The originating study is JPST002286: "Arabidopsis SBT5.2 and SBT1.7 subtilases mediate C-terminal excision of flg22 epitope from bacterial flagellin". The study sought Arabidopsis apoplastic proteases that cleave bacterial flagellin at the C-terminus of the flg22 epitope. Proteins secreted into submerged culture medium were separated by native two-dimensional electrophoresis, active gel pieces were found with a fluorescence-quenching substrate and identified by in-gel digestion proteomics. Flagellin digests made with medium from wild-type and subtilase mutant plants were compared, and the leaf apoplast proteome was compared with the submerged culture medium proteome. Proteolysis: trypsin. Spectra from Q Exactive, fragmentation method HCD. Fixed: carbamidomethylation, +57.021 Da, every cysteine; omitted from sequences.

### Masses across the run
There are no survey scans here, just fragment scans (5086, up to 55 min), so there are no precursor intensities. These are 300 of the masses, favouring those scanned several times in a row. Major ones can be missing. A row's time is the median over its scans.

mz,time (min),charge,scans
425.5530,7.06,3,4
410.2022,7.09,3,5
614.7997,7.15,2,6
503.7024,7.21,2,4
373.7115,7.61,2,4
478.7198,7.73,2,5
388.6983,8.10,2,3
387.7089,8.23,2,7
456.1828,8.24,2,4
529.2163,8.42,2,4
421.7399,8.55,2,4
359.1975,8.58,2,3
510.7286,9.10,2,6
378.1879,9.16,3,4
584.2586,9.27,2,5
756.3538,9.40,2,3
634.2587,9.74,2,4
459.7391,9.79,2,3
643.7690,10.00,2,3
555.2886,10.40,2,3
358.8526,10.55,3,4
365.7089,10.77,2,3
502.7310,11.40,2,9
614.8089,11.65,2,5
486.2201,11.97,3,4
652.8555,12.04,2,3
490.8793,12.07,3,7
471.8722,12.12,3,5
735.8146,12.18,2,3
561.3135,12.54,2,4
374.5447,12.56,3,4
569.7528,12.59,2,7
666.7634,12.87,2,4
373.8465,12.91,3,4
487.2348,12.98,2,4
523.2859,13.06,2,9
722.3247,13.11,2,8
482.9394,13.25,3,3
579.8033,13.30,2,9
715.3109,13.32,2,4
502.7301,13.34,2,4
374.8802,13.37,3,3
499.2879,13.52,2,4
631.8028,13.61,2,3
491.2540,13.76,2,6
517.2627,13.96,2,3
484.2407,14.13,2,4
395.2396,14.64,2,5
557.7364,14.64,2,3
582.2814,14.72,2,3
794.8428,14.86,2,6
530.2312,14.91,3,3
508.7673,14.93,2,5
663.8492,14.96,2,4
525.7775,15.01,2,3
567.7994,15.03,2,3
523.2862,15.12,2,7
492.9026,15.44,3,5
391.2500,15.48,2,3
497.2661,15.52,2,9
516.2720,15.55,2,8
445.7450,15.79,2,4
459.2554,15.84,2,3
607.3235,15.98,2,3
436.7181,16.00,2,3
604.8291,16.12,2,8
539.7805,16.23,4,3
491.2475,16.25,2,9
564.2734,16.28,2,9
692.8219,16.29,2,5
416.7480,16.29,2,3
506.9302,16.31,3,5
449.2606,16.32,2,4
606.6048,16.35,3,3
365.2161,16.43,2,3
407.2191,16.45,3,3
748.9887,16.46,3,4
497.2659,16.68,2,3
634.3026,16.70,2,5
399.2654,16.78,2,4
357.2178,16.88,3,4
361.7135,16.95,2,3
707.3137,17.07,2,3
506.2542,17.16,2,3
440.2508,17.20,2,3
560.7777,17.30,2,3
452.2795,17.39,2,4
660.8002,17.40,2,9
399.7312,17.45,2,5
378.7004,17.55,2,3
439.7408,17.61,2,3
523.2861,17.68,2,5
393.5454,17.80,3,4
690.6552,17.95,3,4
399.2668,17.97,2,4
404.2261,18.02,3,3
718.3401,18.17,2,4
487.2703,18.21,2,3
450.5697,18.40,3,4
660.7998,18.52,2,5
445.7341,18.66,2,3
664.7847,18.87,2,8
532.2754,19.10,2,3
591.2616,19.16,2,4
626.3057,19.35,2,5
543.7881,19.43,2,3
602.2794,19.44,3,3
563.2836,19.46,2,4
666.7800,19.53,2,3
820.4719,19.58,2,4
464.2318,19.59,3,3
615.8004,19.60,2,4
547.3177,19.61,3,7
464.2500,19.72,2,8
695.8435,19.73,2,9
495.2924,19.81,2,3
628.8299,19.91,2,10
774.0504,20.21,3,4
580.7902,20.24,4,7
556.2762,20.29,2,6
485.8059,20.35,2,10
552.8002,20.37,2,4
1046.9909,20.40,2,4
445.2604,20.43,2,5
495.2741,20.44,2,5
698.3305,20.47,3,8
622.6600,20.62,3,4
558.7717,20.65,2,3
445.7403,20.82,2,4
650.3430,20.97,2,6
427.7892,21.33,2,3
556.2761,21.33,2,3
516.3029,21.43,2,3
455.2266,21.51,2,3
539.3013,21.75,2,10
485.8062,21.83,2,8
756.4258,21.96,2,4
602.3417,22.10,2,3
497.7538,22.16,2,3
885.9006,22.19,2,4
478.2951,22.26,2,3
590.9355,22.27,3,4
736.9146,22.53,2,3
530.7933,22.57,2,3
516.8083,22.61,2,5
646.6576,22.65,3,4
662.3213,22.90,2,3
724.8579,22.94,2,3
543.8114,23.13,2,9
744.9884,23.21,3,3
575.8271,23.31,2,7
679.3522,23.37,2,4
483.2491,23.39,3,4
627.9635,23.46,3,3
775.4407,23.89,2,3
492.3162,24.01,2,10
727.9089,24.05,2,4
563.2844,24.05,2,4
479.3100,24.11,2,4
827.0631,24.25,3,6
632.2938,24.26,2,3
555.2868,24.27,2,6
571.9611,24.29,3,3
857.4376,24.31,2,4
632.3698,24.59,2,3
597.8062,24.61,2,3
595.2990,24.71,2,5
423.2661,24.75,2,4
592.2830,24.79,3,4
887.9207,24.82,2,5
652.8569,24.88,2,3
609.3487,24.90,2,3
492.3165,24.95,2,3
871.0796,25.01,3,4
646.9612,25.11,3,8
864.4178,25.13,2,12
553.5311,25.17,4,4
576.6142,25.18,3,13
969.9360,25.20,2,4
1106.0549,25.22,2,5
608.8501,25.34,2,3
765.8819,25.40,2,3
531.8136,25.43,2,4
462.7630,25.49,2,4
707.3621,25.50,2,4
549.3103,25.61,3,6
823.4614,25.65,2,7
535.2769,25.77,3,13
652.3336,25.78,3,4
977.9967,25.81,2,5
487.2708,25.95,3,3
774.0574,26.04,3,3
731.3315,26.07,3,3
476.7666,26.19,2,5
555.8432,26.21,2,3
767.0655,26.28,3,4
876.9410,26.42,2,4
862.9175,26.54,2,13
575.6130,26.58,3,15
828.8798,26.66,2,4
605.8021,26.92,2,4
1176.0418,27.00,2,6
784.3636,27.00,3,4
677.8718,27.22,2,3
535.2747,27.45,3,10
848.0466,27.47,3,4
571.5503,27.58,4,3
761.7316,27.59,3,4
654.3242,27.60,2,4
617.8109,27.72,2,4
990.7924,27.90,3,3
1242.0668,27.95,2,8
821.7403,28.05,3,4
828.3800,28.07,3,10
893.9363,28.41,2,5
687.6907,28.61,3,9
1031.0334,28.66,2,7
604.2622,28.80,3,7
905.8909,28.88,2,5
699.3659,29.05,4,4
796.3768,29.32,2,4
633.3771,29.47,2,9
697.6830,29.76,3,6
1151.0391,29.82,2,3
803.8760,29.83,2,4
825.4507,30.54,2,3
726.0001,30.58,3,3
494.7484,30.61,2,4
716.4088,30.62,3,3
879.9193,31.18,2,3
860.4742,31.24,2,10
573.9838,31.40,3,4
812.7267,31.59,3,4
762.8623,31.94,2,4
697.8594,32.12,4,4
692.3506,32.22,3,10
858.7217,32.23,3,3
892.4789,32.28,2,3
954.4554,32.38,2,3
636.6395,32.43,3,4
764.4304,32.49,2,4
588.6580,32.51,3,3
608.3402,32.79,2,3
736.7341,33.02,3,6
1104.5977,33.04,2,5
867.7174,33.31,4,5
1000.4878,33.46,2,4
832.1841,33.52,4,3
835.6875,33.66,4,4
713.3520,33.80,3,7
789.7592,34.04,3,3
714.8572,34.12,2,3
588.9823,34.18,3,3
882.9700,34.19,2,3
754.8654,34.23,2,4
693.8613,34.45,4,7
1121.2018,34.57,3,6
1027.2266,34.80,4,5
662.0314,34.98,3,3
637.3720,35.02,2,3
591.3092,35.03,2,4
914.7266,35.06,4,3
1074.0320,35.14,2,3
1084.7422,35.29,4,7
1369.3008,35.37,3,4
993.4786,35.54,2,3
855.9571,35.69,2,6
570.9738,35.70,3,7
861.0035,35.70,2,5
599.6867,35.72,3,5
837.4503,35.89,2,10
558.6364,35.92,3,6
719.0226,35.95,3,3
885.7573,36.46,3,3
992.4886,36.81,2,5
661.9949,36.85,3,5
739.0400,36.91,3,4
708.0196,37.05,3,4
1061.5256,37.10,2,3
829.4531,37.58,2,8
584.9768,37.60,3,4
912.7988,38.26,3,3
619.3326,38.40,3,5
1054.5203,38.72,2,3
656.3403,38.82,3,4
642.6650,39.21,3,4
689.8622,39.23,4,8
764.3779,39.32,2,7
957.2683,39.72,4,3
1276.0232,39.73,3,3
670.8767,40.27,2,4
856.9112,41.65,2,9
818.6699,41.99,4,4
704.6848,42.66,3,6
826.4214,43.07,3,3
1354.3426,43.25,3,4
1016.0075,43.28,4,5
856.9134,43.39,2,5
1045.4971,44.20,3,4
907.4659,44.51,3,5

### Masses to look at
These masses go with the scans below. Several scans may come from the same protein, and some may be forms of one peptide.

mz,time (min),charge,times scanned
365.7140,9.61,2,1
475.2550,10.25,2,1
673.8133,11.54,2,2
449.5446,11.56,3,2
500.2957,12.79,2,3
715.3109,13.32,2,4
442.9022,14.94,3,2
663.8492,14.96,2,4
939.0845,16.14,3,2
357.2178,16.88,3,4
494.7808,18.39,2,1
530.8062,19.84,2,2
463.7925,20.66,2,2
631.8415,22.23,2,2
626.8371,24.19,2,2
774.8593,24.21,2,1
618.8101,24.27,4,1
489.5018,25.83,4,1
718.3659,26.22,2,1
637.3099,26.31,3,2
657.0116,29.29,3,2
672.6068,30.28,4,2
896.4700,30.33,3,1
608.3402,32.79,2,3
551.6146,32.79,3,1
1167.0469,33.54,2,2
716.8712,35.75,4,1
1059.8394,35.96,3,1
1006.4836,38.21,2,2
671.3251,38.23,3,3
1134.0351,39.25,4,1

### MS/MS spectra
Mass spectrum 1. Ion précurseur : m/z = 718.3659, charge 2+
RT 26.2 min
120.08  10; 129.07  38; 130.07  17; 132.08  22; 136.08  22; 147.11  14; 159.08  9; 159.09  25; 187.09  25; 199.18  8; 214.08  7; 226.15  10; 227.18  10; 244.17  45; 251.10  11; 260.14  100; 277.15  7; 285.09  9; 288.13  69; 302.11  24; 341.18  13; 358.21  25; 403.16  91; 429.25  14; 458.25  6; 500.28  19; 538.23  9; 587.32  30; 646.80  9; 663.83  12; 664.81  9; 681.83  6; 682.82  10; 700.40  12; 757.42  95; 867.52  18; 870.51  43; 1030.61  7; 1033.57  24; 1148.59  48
Assigned peaks:
147.11	y1 +K
244.17	y2 +P
358.21	y3 +N
429.25	y4 +A
500.28	y5 +A
587.32	y6 +S
700.40	y7 +L
757.42	y8 +G
870.51	y9 +L
1033.57	y10 +Y
1148.59	y11 +D
288.13	b2 +TW
403.16	b3 +D
226.15	y2-H2O
341.18	y3-NH3
260.14	a2
159.08	internal SA
277.15	internal YL
302.11	internal WD
136.08	Imm-Y
159.09	Imm-W
Peptide candidates:
* TWDYLGLSAANPK (99%)

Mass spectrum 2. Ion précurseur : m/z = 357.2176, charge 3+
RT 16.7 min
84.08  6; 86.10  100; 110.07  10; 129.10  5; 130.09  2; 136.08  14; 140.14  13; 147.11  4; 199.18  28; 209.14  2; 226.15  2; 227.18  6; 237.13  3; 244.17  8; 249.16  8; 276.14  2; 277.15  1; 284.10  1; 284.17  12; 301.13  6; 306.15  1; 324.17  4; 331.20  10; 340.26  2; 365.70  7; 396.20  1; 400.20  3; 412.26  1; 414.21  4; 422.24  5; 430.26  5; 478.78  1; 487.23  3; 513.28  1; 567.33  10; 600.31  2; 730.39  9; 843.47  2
Assigned peaks:
147.11	y1 +K
244.17	y2 +P
331.20	y3 +S
430.26	y4 +V
567.33	y5 +H
284.17	y5 2+
730.39	y6 +Y
365.70	y6 2+
843.47	y7 +L
422.24	y7 2+
478.78	y8 2+ +I
227.18	b2 +LI
340.26	b3 +L
129.10	y1-H2O
130.09	y1-NH3
226.15	y2-H2O
412.26	y4-H2O
199.18	a2
209.14	internal HV-CO
237.13	internal HV
249.16	internal LY-CO
277.15	internal LY
301.13	internal YH
306.15	internal HVS-H2O
324.17	internal HVS
400.20	internal YHV
414.21	internal LYH
487.23	internal YHVS
513.28	internal LYHV
84.08	Imm-K-NH3
86.10	Imm-L/I
110.07	Imm-H
136.08	Imm-Y
Peptide candidates:
* LILYHVSPK (99%)

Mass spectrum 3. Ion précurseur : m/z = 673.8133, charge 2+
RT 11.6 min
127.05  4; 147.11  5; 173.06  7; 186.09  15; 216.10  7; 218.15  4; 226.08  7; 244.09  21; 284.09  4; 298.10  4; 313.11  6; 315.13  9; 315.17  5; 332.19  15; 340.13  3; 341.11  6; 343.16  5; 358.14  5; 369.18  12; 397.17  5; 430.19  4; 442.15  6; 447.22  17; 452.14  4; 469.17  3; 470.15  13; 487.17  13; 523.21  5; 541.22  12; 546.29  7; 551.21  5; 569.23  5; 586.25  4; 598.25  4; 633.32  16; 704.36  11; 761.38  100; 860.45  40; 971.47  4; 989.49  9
Assigned peaks:
147.11	y1 +K
218.15	y2 +A
332.19	y3 +N
447.22	y4 +D
546.29	y5 +V
633.32	y6 +S
704.36	y7 +A
761.38	y8 +G
860.45	y9 +V
989.49	y10 +E
173.06	b2 +GD
244.09	b3 +A
358.14	b4 +N
487.17	b5 +E
586.25	b6 +V
315.17	y3-NH3
430.19	y4-NH3
226.08	b3-H2O
340.13	b4-H2O
341.11	b4-NH3
469.17	b5-H2O
470.15	b5-NH3
569.23	b6-NH3
216.10	a3
186.09	internal AN
315.13	internal ANE
343.16	internal NEV
Peptide candidates:
* GDANEVGASVDNAK (99%)

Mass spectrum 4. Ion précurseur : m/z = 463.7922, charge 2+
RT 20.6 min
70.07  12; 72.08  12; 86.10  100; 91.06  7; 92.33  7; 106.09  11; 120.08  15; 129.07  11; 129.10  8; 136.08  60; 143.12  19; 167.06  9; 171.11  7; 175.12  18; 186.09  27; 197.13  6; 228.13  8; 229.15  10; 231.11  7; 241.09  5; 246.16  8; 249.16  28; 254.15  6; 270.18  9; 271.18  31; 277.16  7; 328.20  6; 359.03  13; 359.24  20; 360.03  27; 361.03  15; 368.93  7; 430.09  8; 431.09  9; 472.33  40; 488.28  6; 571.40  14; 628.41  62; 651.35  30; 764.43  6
Assigned peaks:
175.12	y1 +R
246.16	y2 +A
359.24	y3 +I
472.33	y4 +I
571.40	y5 +V
628.41	y6 +G
129.07	b2 +AG
186.09	b3 +G
143.12	internal GL-CO
171.11	internal GL
228.13	internal GGL
270.18	internal LGV
72.08	Imm-V
86.10	Imm-L/I
Peptide candidates:
* AGGLGVIIAR (99%)

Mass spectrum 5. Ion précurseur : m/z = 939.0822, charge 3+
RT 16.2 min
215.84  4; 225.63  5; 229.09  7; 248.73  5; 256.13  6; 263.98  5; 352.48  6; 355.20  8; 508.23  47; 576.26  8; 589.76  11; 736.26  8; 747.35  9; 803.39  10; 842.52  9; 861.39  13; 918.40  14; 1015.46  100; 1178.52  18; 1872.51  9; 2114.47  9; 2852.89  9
Assigned peaks:
747.35	y11
861.39	y13 +GG
918.40	y14 +G
1015.46	y15 +P
508.23	y15 2+
1178.52	y16 +Y
589.76	y16 2+
803.39	b8
256.13	b3-H2O
355.20	b4-H2O
Peptide candidates:
* TATVTSQNPSYNNCVYPGGGGGGGGGGGGSK (60%)

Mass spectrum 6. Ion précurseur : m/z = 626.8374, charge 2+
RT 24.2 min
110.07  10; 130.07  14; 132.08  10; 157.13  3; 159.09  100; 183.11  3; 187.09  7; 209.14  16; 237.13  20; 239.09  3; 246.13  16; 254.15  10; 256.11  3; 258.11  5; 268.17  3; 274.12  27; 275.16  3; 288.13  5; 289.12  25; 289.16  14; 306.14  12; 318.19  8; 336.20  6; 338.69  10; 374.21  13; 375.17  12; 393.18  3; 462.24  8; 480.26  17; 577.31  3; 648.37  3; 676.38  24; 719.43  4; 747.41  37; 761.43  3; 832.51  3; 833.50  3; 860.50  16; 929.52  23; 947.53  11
Assigned peaks:
306.14	y2 +WT
393.18	y3 +S
237.13	b2 +HV
336.20	b3 +V
480.26	b5 +GS
577.31	b6 +P
289.16	b6 2+
676.38	b7 +V
338.69	b7 2+
747.41	b8 +A
374.21	b8 2+
860.50	b9 +I
947.53	b10 +S
288.13	y2-H2O
375.17	y3-H2O
318.19	b3-H2O
462.24	b5-H2O
929.52	b10-H2O
209.14	a2
256.11	internal SW-H2O
268.17	internal PVA
274.12	internal SW
110.07	Imm-H
159.09	Imm-W
Peptide candidates:
* HVVGSPVAISWT (99%)

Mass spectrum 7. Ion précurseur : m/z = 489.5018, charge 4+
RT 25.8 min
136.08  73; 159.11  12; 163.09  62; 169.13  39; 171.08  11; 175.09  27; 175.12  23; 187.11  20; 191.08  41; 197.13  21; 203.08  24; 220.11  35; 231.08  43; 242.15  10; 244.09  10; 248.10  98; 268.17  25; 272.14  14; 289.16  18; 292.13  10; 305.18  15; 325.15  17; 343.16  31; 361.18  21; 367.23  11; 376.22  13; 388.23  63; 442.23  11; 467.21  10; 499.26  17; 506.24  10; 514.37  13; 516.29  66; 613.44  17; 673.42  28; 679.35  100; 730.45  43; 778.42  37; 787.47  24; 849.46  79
Assigned peaks:
175.12	y1 +R
289.16	y2 +N
388.23	y3 +V
516.29	y4 +Q
679.35	y5 +Y
778.42	y6 +V
849.46	y7 +A
187.11	b2 +VS
272.14	y2-NH3
499.26	y4-NH3
343.16	b4-H2O
442.23	b5-H2O
159.11	a2
169.13	internal PV-CO
197.13	internal PV
268.17	internal PVA
292.13	internal YQ
367.23	internal PVAV
136.08	Imm-Y
Peptide candidates:
* VSSSVFSTDPVAVYQVNR (90%)

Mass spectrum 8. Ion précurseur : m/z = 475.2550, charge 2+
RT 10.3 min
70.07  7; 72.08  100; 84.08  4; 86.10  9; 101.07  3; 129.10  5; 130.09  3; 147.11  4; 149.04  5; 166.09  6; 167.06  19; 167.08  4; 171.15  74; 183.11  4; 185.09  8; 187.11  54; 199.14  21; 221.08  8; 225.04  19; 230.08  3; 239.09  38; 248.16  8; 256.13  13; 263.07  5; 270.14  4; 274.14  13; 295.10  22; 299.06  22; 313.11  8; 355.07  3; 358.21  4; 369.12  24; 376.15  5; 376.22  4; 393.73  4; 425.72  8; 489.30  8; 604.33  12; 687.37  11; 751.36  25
Assigned peaks:
147.11	y1 +K
248.16	y2 +T
376.22	y3 +Q
489.30	y4 +L
604.33	y5 +D
751.36	y6 +M[Oxidation]
425.72	y7 2+ +V
199.14	b2 +VV
129.10	y1-H2O
130.09	y1-NH3
358.21	y3-H2O
687.37	y6-CH4SO
171.15	a2
263.07	internal M[Oxidation]D
376.15	internal M[Oxidation]DL
72.08	Imm-V
84.08	Imm-K-NH3
86.10	Imm-L/I
101.07	Imm-Q
Peptide candidates:
* VVM[Oxidation]DLQTK (99%)

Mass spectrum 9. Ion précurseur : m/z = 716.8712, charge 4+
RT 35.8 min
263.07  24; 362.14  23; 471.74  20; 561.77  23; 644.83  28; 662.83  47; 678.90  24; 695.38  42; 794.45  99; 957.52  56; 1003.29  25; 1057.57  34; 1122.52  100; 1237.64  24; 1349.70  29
Assigned peaks:
1122.52	y9
561.77	y9 2+
695.38	b6
794.45	b7 +V
957.52	b8 +Y
263.07	internal DM[Oxidation]
362.14	internal VDM[Oxidation]
Peptide candidates:
* QERPLAVYVVDM[Oxidation]VLLPEEMFGERK (60%)

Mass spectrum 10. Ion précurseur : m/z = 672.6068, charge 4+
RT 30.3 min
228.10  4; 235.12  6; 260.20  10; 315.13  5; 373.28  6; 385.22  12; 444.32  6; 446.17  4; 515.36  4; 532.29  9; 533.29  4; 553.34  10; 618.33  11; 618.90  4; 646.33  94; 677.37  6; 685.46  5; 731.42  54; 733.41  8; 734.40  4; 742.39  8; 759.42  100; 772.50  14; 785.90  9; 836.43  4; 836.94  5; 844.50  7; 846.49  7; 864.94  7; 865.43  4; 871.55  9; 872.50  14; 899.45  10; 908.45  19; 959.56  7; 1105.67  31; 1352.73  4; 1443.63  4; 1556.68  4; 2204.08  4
Assigned peaks:
260.20	y2 +LK
373.28	y3 +L
444.32	y4 +A
515.36	y5 +A
685.46	y7 +GL
772.50	y8 +S
871.55	y9 +V
1105.67	y11 +PH
553.34	y11 2+
1352.73	y13 +SC
742.39	y14 2+ +M
785.90	y15 2+ +S
836.43	y16 2+ +T
864.94	y17 2+ +G
908.45	y18 2+ +S
385.22	b3 +RVE
532.29	b4 +F
646.33	b5 +N
759.42	b6 +I
872.50	b7 +I
899.45	y18-H2O 2+
618.33	a5
731.42	a6
844.50	a7
235.12	internal PH
Peptide candidates:
* RVEFNIISGTSMSCPHVSGLAALLK (99%)

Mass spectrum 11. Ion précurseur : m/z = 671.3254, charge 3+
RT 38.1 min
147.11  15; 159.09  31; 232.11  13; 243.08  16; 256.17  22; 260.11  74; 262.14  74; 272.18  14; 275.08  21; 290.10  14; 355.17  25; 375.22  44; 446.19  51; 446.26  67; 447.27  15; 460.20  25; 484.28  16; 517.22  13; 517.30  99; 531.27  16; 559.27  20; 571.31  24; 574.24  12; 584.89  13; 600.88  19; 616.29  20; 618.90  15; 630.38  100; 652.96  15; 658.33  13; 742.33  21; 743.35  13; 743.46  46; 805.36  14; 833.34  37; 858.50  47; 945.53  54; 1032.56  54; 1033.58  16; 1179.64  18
Assigned peaks:
147.11	y1 +K
262.14	y2 +D
375.22	y3 +I
446.26	y4 +A
517.30	y5 +A
630.38	y6 +L
743.46	y7 +I
858.50	y8 +D
945.53	y9 +S
1032.56	y10 +S
260.11	b2 +VC
559.27	b4 +WL
616.29	b5 +G
833.34	b7 +GC
232.11	a2
531.27	a4
256.17	internal LAA
275.08	internal GGC
290.10	internal SSD
517.22	internal CWLG
159.09	Imm-W
Peptide candidates:
* VCWLGGCFSSDILAAIDK (99%)

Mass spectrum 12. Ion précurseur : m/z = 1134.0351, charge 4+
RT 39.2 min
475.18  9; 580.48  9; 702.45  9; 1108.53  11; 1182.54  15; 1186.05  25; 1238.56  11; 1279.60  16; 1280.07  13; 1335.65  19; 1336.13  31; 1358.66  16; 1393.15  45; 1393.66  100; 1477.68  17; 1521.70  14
Assigned peaks: none made
Peptide candidates: unknown

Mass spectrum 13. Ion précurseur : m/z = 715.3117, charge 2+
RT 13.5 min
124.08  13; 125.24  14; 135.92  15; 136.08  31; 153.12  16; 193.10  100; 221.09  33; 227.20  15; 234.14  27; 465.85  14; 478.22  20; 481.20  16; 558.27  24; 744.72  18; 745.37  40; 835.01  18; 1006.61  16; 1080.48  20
Assigned peaks:
234.14	y2 +SK
478.22	y4 +DE
745.37	y7 +GPI
1080.48	y10 +STM[Oxidation]
221.09	b2 +GY
193.10	a2
136.08	Imm-Y
Peptide candidates:
* GYESTM[Oxidation]GPIDESK (90%)

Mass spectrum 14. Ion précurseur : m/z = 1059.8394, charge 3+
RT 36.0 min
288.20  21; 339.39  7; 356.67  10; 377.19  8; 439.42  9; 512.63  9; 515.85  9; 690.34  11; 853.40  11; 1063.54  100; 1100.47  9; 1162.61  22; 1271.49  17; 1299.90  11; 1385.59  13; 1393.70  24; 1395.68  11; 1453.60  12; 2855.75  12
Assigned peaks:
288.20	y2 +IR
690.34	y6
853.40	y7 +Y
1063.54	y9 +PL
1162.61	y10 +V
1393.70	y13 +GSS
1271.49	b12
1453.60	b14-H2O
Peptide candidates:
* AMDEAMHDGVDVLSISLGSSVPLYGETDIR (60%)

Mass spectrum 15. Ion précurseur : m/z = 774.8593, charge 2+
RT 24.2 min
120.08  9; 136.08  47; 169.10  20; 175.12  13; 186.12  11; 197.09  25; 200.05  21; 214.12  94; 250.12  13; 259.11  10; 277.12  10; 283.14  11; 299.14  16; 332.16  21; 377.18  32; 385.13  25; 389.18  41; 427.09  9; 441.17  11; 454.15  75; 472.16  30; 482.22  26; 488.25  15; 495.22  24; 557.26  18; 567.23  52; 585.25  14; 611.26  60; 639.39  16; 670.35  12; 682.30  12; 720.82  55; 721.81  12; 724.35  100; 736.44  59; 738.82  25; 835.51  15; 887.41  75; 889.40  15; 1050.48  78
Assigned peaks: none made
Peptide candidates: no peptide assigned

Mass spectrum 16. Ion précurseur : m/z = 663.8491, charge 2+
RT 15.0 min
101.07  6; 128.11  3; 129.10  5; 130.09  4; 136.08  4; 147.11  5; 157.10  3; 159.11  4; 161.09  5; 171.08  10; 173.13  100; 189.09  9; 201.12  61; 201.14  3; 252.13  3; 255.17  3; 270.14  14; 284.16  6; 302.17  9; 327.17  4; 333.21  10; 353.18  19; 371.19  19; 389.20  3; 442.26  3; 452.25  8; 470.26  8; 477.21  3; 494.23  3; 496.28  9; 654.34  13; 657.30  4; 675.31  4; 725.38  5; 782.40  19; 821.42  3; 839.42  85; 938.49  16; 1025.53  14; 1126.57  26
Assigned peaks:
147.11	y1 +K
333.21	y3 +SV
496.28	y4 +Y
654.34	y6 +GT
725.38	y7 +A
782.40	y8 +G
839.42	y9 +G
938.49	y10 +V
1025.53	y11 +S
1126.57	y12 +T
201.12	b2 +TV
302.17	b3 +T
389.20	b4 +S
129.10	y1-H2O
130.09	y1-NH3
821.42	y9-H2O
284.16	b3-H2O
371.19	b4-H2O
470.26	b5-H2O
173.13	a2
157.10	internal VG
161.09	internal TS-CO
171.08	internal TS-H2O
189.09	internal TS
136.08	Imm-Y
Peptide candidates:
* TVTSVGGAGTYSVK (99%)

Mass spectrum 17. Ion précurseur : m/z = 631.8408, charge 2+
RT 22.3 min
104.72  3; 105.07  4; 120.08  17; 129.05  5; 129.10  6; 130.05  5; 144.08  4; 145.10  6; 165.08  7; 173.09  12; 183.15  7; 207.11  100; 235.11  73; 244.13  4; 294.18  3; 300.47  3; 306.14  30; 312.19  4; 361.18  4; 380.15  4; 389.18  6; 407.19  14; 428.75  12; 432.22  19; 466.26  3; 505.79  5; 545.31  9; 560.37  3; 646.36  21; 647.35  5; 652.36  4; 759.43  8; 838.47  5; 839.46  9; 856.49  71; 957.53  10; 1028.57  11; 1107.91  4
Assigned peaks:
432.22	y4
545.31	y5 +L
646.36	y6 +T
759.43	y7 +L
856.49	y8 +P
428.75	y8 2+
957.53	y9 +T
1028.57	y10 +A
235.11	b2 +SF
306.14	b3 +A
407.19	b4 +T
129.10	y1-H2O
244.13	y2-NH3
838.47	y8-H2O
839.46	y8-NH3
505.79	y10-H2O 2+
389.18	b4-H2O
207.11	a2
145.10	internal AT-CO
173.09	internal AT
120.08	Imm-F
Peptide candidates:
* SFATPLTLGNNK (99%)

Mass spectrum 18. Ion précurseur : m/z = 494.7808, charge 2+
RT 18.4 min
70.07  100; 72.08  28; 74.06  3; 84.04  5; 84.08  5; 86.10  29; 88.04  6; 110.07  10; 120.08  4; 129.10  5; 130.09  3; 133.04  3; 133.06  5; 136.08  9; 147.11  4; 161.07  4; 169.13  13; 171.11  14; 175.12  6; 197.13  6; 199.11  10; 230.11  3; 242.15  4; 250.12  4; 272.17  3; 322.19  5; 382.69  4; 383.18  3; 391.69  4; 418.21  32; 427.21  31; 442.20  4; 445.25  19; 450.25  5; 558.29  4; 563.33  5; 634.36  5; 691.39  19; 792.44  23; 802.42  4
Assigned peaks:
175.12	y1 +R
322.19	y2 +F
450.25	y3 +Q
563.33	y4 +I
634.36	y5 +A
691.39	y6 +G
792.44	y7 +T
445.25	y8 2+ +P
197.13	b2 +VP
169.13	a2
171.11	internal PT-CO
199.11	internal PT
230.11	internal TGA
242.15	internal IQ
70.07	Imm-P
72.08	Imm-V
74.06	Imm-T
84.04	Imm-Q-NH3
86.10	Imm-L/I
120.08	Imm-F
Peptide candidates:
* VPTGAIQFR (99%)

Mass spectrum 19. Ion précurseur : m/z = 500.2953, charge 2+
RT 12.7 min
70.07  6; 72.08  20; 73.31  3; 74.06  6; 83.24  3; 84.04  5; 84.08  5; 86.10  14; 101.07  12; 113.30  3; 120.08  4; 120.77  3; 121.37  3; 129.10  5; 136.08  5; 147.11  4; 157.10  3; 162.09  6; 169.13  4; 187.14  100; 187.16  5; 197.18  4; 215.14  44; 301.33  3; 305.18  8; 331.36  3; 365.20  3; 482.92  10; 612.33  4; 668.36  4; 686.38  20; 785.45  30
Assigned peaks:
147.11	y1 +K
305.18	y3 +GT
686.38	y7
785.45	y8 +V
215.14	b2 +TL
129.10	y1-H2O
612.33	y6-NH3
74.06	a1
187.14	a2
157.10	internal VG
70.07	Imm-P
72.08	Imm-V
84.04	Imm-Q-NH3
84.08	Imm-K-NH3
86.10	Imm-L/I
101.07	Imm-Q
Peptide candidates:
* TLVGQPVGTK (90%)

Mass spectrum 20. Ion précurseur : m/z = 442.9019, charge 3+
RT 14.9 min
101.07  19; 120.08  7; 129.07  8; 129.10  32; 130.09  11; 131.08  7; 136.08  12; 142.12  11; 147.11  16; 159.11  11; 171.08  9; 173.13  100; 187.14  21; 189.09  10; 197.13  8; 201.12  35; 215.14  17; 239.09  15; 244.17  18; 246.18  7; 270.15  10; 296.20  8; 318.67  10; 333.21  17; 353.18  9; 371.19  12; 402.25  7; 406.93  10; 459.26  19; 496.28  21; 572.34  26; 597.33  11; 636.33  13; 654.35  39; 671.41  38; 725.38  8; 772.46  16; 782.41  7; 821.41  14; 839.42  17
The same neutral mass as scan 16, in a different charge state and at about the same time. The peaks in common include that scan's b2, y1, y3, y4, y6, y7, y8 and y9.
Assigned peaks:
147.11	y1 +K
246.18	y2 +V
333.21	y3 +S
496.28	y4 +Y
597.33	y5 +T
654.35	y6 +G
725.38	y7 +A
782.41	y8 +G
839.42	y9 +G
201.12	b2 +TV
129.10	y1-H2O
130.09	y1-NH3
636.33	y6-H2O
318.67	y6-H2O 2+
821.41	y9-H2O
371.19	b4-H2O
173.13	a2
101.07	internal GA-CO
129.07	internal GA
171.08	internal TS-H2O
189.09	internal TS
136.08	Imm-Y
Peptide candidates:
* TVTSVGGAGTYSVK (99%)

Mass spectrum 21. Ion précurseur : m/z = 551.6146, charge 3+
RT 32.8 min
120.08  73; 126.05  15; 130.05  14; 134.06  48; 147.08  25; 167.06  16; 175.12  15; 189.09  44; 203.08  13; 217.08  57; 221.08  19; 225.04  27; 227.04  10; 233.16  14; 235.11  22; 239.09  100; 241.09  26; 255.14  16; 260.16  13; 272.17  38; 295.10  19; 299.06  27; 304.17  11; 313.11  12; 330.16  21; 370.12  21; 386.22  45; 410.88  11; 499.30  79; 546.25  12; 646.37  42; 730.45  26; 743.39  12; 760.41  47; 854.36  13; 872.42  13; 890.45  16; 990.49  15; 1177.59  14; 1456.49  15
Assigned peaks:
175.12	y1 +R
272.17	y2 +P
386.22	y3 +N
499.30	y4 +L
646.37	y5 +F
760.41	y6 +N
990.49	y8 +TE
217.08	b2 +SE
330.16	b3 +L
255.14	y2-NH3
743.39	y6-NH3
872.42	y7-NH3
546.25	b5-H2O
189.09	a2
235.11	internal FS
120.08	Imm-F
Peptide candidates:
* SELFSVTENFLNPR (99%)

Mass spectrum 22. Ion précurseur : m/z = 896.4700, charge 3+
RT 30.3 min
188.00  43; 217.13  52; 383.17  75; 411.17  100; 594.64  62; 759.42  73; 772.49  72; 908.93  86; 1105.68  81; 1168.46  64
Same neutral mass as scan 10, in a different charge state and at about the same time. Recurring here: that scan's b6, y8 and y11.
Assigned peaks:
772.49	y8
1105.68	y11 +PHV
759.42	b6
908.93	b16 2+
Peptide candidates:
* RVEFNIISGTSMSCPHVSGLAALLK (60%)

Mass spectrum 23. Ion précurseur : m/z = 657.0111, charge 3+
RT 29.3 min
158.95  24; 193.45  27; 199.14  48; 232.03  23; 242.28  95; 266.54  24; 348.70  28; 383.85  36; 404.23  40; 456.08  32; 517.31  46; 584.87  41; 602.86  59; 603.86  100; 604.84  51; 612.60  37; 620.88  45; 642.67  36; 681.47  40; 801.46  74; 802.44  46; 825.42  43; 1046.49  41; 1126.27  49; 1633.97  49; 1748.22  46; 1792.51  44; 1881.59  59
Assigned peaks:
404.23	y4
517.31	y5 +L
801.46	y9
199.14	b2 +VV
Peptide candidates:
* VVLCFTTSPYGGAVLSAAR (60%)

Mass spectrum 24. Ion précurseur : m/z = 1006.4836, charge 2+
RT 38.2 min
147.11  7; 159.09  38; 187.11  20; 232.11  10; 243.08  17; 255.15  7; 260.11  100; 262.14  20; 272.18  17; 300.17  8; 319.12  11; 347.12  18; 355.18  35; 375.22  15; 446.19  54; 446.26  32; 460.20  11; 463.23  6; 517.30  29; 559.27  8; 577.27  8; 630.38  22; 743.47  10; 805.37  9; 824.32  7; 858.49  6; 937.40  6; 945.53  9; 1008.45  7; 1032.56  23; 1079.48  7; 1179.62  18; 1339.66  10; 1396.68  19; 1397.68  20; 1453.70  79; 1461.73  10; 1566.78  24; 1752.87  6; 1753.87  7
Same neutral mass as scan 11, in a different charge state and at about the same time. Recurring here: that scan's y3, y4, y5, y6, y7, y8, y9 and y10.
Assigned peaks:
147.11	y1 +K
262.14	y2 +D
375.22	y3 +I
446.26	y4 +A
517.30	y5 +A
630.38	y6 +L
743.47	y7 +I
858.49	y8 +D
945.53	y9 +S
1032.56	y10 +S
1179.62	y11 +F
1339.66	y12 +C
1396.68	y13 +G
1453.70	y14 +G
1566.78	y15 +L
1752.87	y16 +W
260.11	b2 +VC
446.19	b3 +W
559.27	b4 +L
232.11	a2
272.18	internal WL-CO
300.17	internal WL
319.12	internal CW-CO
347.12	internal CW
460.20	internal CWL
159.09	Imm-W
1397.68	y13 iso1
1753.87	y16 iso1
Peptide candidates:
* VCWLGGCFSSDILAAIDK (99%)

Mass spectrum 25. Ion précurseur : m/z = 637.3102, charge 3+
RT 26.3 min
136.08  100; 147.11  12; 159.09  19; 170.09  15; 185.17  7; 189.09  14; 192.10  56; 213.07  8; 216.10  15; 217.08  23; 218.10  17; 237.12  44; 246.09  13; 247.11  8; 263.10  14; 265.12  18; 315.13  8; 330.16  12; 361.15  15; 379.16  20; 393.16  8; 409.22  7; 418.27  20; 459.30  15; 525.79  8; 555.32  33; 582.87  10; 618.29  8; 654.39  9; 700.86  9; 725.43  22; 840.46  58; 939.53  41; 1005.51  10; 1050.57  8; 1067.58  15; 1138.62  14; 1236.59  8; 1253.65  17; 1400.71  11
Assigned peaks:
147.11	y1 +K
418.27	y4 +SAL
555.32	y5 +H
654.39	y6 +V
725.43	y7 +A
840.46	y8 +D
939.53	y9 +V
1067.58	y10 +Q
1138.62	y11 +A
1253.65	y12 +D
1400.71	y13 +F
700.86	y13 2+
265.12	b2 +YT
379.16	b3 +N
247.11	b2-H2O
361.15	b3-H2O
237.12	a2
216.10	internal TN
218.10	internal NM-CO
246.09	internal NM
263.10	internal FD
315.13	internal DAQ
393.16	internal NMF
409.22	internal HSAL
136.08	Imm-Y
Peptide candidates:
* YTNMFDAQVDAVHSALK (99%)

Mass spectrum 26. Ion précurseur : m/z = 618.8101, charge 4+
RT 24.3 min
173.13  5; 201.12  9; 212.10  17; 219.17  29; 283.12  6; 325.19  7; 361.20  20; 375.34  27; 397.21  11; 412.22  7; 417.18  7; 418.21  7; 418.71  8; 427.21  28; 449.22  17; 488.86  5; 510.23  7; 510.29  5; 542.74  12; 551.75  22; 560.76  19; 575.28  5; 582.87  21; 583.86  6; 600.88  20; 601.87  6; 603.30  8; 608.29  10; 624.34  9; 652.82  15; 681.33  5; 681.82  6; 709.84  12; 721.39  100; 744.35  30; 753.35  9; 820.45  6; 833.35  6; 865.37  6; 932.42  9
Assigned peaks:
397.21	y3 +SYK
510.29	y4 +I
624.34	y5 +N
721.39	y6 +P
361.20	y6 2+
820.45	y7 +V
833.35	b8
417.18	b8 2+
932.42	b9 +V
510.23	b10 2+ +S
560.76	b11 2+ +T
652.82	b13 2+ +IA
681.33	b14 2+ +G
709.84	b15 2+ +G
753.35	b16 2+ +S
551.75	b11-H2O 2+
608.29	b12-H2O 2+
744.35	b16-H2O 2+
201.12	a2
212.10	internal PN
325.19	internal PNI
412.22	internal PNIS
575.28	internal PNISY
681.82	b14 2+ iso1
Peptide candidates:
* DLDGHGTHVSTIAGGSFVPNISYK (99%)

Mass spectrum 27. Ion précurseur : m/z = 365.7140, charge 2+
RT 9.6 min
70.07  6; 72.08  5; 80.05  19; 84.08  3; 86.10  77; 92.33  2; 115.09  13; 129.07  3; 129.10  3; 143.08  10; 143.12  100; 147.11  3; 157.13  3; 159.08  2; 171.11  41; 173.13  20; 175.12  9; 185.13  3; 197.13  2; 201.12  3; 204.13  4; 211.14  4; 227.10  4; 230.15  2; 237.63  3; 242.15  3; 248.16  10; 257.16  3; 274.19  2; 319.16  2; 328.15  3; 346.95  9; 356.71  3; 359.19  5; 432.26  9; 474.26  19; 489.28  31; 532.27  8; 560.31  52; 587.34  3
Assigned peaks:
175.12	y1 +R
274.19	y2 +V
432.26	y4 +GT
489.28	y5 +G
560.31	y6 +A
171.11	b2 +GL
242.15	b3 +A
257.16	y2-NH3
143.12	a2
356.71	precursor-H2O 2+
129.07	internal AG
157.13	internal LA-CO
159.08	internal GT
173.13	internal TV-CO
185.13	internal LA
201.12	internal TV
72.08	Imm-V
86.10	Imm-L/I
Peptide candidates:
* GLAGGTVR (95%)

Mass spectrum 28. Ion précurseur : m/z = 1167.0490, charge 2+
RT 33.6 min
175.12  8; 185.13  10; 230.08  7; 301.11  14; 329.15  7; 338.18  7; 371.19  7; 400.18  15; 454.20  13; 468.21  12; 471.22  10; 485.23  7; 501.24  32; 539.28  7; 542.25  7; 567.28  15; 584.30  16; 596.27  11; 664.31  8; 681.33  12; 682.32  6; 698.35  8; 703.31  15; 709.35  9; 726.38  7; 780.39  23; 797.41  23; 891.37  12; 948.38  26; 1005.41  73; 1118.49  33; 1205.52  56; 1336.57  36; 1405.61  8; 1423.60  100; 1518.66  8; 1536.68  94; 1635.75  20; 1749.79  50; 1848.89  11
Assigned peaks:
175.12	y1 +R
338.18	y2 +Y
501.24	y3 +Y
703.31	y5 +SD
891.37	y7 +GM
948.38	y8 +G
1005.41	y9 +G
1118.49	y10 +L
1205.52	y11 +S
1336.57	y12 +M
1423.60	y13 +S
1536.68	y14 +L
1635.75	y15 +V
1749.79	y16 +N
185.13	b2 +AI
371.19	b4 +AD
485.23	b5 +N
584.30	b6 +V
698.35	b7 +N
797.41	b8 +V
1518.66	y14-H2O
468.21	b5-NH3
567.28	b6-NH3
780.39	b8-NH3
230.08	internal DN
301.11	internal ADN
329.15	internal DNV
400.18	internal ADNV
Peptide candidates:
* AIADNVNVLSMSLGGGMSDYYR (99%)

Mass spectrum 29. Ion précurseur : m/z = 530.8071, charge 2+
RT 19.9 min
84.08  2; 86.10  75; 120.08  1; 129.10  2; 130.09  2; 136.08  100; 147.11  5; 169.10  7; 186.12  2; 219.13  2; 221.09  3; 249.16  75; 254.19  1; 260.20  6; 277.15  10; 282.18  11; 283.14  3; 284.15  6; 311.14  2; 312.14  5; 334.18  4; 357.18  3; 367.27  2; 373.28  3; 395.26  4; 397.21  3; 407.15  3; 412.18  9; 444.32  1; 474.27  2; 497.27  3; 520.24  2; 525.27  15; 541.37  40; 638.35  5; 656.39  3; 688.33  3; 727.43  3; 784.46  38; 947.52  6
Assigned peaks:
147.11	y1 +K
260.20	y2 +I
373.28	y3 +I
444.32	y4 +A
541.37	y5 +P
656.39	y6 +D
727.43	y7 +A
784.46	y8 +G
947.52	y9 +Y
474.27	y9 2+
277.15	b2 +LY
334.18	b3 +G
520.24	b5 +AD
688.33	b7 +PA
129.10	y1-H2O
130.09	y1-NH3
249.16	a2
169.10	internal PA
221.09	internal YG
282.18	internal PAI
397.21	internal DPAI
407.15	internal YGAD
84.08	Imm-K-NH3
86.10	Imm-L/I
136.08	Imm-Y
Peptide candidates:
* LYGADPAIIK (99%)

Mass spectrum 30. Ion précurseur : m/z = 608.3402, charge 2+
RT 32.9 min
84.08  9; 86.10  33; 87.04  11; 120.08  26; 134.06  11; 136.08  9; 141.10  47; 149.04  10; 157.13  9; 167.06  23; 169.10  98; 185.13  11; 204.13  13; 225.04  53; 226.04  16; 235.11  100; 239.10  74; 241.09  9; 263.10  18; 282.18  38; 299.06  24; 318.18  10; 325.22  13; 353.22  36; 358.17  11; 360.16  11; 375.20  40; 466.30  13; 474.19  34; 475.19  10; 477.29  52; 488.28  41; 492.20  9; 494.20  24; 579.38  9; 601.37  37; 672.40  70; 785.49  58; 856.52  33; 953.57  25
Assigned peaks:
204.13	y2 +GK
318.18	y3 +N
375.20	y4 +G
488.28	y5 +L
601.37	y6 +I
672.40	y7 +A
785.49	y8 +L
856.52	y9 +A
953.57	y10 +P
477.29	y10 2+
263.10	b2 +DF
360.16	b3 +P
358.17	y4-NH3
235.11	a2
141.10	internal PA-CO
157.13	internal AL-CO
169.10	internal PA
185.13	internal AL
282.18	internal PAL
353.22	internal PALA
466.30	internal PALAI
579.38	internal PALAIL
84.08	Imm-K-NH3
86.10	Imm-L/I
120.08	Imm-F
Peptide candidates:
* DFPALAILGNGK (99%)

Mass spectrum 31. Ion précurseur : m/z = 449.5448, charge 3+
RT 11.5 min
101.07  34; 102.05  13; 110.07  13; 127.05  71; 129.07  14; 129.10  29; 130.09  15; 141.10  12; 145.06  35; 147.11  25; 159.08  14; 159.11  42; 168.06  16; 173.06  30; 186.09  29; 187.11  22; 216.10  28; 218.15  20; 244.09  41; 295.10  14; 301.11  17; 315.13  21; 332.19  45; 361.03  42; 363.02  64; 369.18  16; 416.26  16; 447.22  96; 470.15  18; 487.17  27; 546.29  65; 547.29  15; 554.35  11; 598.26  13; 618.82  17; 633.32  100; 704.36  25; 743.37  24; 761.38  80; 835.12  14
Same neutral mass as scan 3, in a different charge state and at about the same time. Recurring here: scan 3's y1, y2, y3, y4, y5, y6, y7 and y8.
Assigned peaks:
147.11	y1 +K
218.15	y2 +A
332.19	y3 +N
447.22	y4 +D
546.29	y5 +V
633.32	y6 +S
704.36	y7 +A
761.38	y8 +G
173.06	b2 +GD
244.09	b3 +A
487.17	b5 +NE
129.10	y1-H2O
130.09	y1-NH3
743.37	y8-H2O
470.15	b5-NH3
145.06	a2
216.10	a3
101.07	internal GA-CO
129.07	internal GA
159.08	internal AS
159.11	internal SV-CO
186.09	internal AN
187.11	internal SV
301.11	internal DAN
315.13	internal ANE
102.05	Imm-E
Peptide candidates:
* GDANEVGASVDNAK (99%)

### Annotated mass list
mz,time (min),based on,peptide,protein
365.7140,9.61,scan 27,GLAGGTVR,SBT3.6 (or a close relative)
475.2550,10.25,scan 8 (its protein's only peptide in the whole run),VVM[Oxidation]DLQTK,At5g38940 (or a close relative) (rests on one peptide)
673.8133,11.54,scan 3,GDANEVGASVDNAK,At4g34480
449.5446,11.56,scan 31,GDANEVGASVDNAK,At4g34480
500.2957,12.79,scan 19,TLVGQPVGTK,SBT3.6 (or a close relative)
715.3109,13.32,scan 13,GYESTM[Oxidation]GPIDESK,SBT1.7
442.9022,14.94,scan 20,TVTSVGGAGTYSVK,SBT1.7
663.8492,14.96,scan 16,TVTSVGGAGTYSVK,SBT1.7
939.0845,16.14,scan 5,TATVTSQNPSYNNCVYPGGGGGGGGGGGGSK (uncertain),"At4g34480, if the peptide is right"
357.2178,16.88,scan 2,LILYHVSPK,FLA13 (or a close relative)
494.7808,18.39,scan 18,VPTGAIQFR,EXLA1
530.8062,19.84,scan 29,LYGADPAIIK,At4g34480
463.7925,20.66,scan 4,AGGLGVIIAR,SBT3.6 (or a close relative)
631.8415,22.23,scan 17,SFATPLTLGNNK,SBT3.6
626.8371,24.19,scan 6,HVVGSPVAISWT,SBT1.7
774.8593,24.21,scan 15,not assigned,-
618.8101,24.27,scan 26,DLDGHGTHVSTIAGGSFVPNISYK,SBT3.6
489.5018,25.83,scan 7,VSSSVFSTDPVAVYQVNR,FLA7
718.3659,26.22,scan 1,TWDYLGLSAANPK,SBT3.6
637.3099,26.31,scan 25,YTNMFDAQVDAVHSALK,At4g34480
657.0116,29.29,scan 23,VVLCFTTSPYGGAVLSAAR (uncertain),"SBT3.6, if the peptide is right"
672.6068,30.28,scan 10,RVEFNIISGTSMSCPHVSGLAALLK,SBT1.7
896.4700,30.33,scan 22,RVEFNIISGTSMSCPHVSGLAALLK (uncertain),"SBT1.7, if the peptide is right"
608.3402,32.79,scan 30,DFPALAILGNGK,SBT1.7
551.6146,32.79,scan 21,SELFSVTENFLNPR,MATH domain-containing protein (A0A384KW99)
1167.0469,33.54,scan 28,AIADNVNVLSMSLGGGMSDYYR,SBT1.7
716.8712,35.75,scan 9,QERPLAVYVVDM[Oxidation]VLLPEEMFGERK (uncertain),"FLA13, if the peptide is right"
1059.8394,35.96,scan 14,AMDEAMHDGVDVLSISLGSSVPLYGETDIR (uncertain),"SBT3.6, if the peptide is right"
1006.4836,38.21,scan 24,VCWLGGCFSSDILAAIDK,SBT1.7
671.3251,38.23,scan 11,VCWLGGCFSSDILAAIDK,SBT1.7
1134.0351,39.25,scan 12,not assigned,-

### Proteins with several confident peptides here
- Scans 1, 4, 17, 19, 26 and 27: 6 peptides of Subtilisin-like protease SBT3.6 (SBT3.6, Q8L7I2, Arabidopsis thaliana). These scans cover residues 117-129, 218-249, 360-371, 444-453 and 498-507 of its 778 residues. 3 of the peptides could also come from a close relative. Scans 14 and 23 may belong here too.
- Scans 3, 25, 29 and 31: 3 peptides of Glucan endo-1,3-beta-glucosidase 7 (At4g34480, Q9M069, Arabidopsis thaliana). These scans cover residues 57-66, 235-251 and 271-284 of its 504 residues. Scan 5 may belong here too.
- Scans 6, 10, 11, 13, 16, 20, 24, 28 and 30: 7 peptides of Subtilisin-like protease SBT1.7 (SBT1.7, O65351, Arabidopsis thaliana). These scans cover residues 189-201, 252-291, 340-351, 532-556, 678-691 and 746-757 of its 757 residues. Scan 22 may belong here too.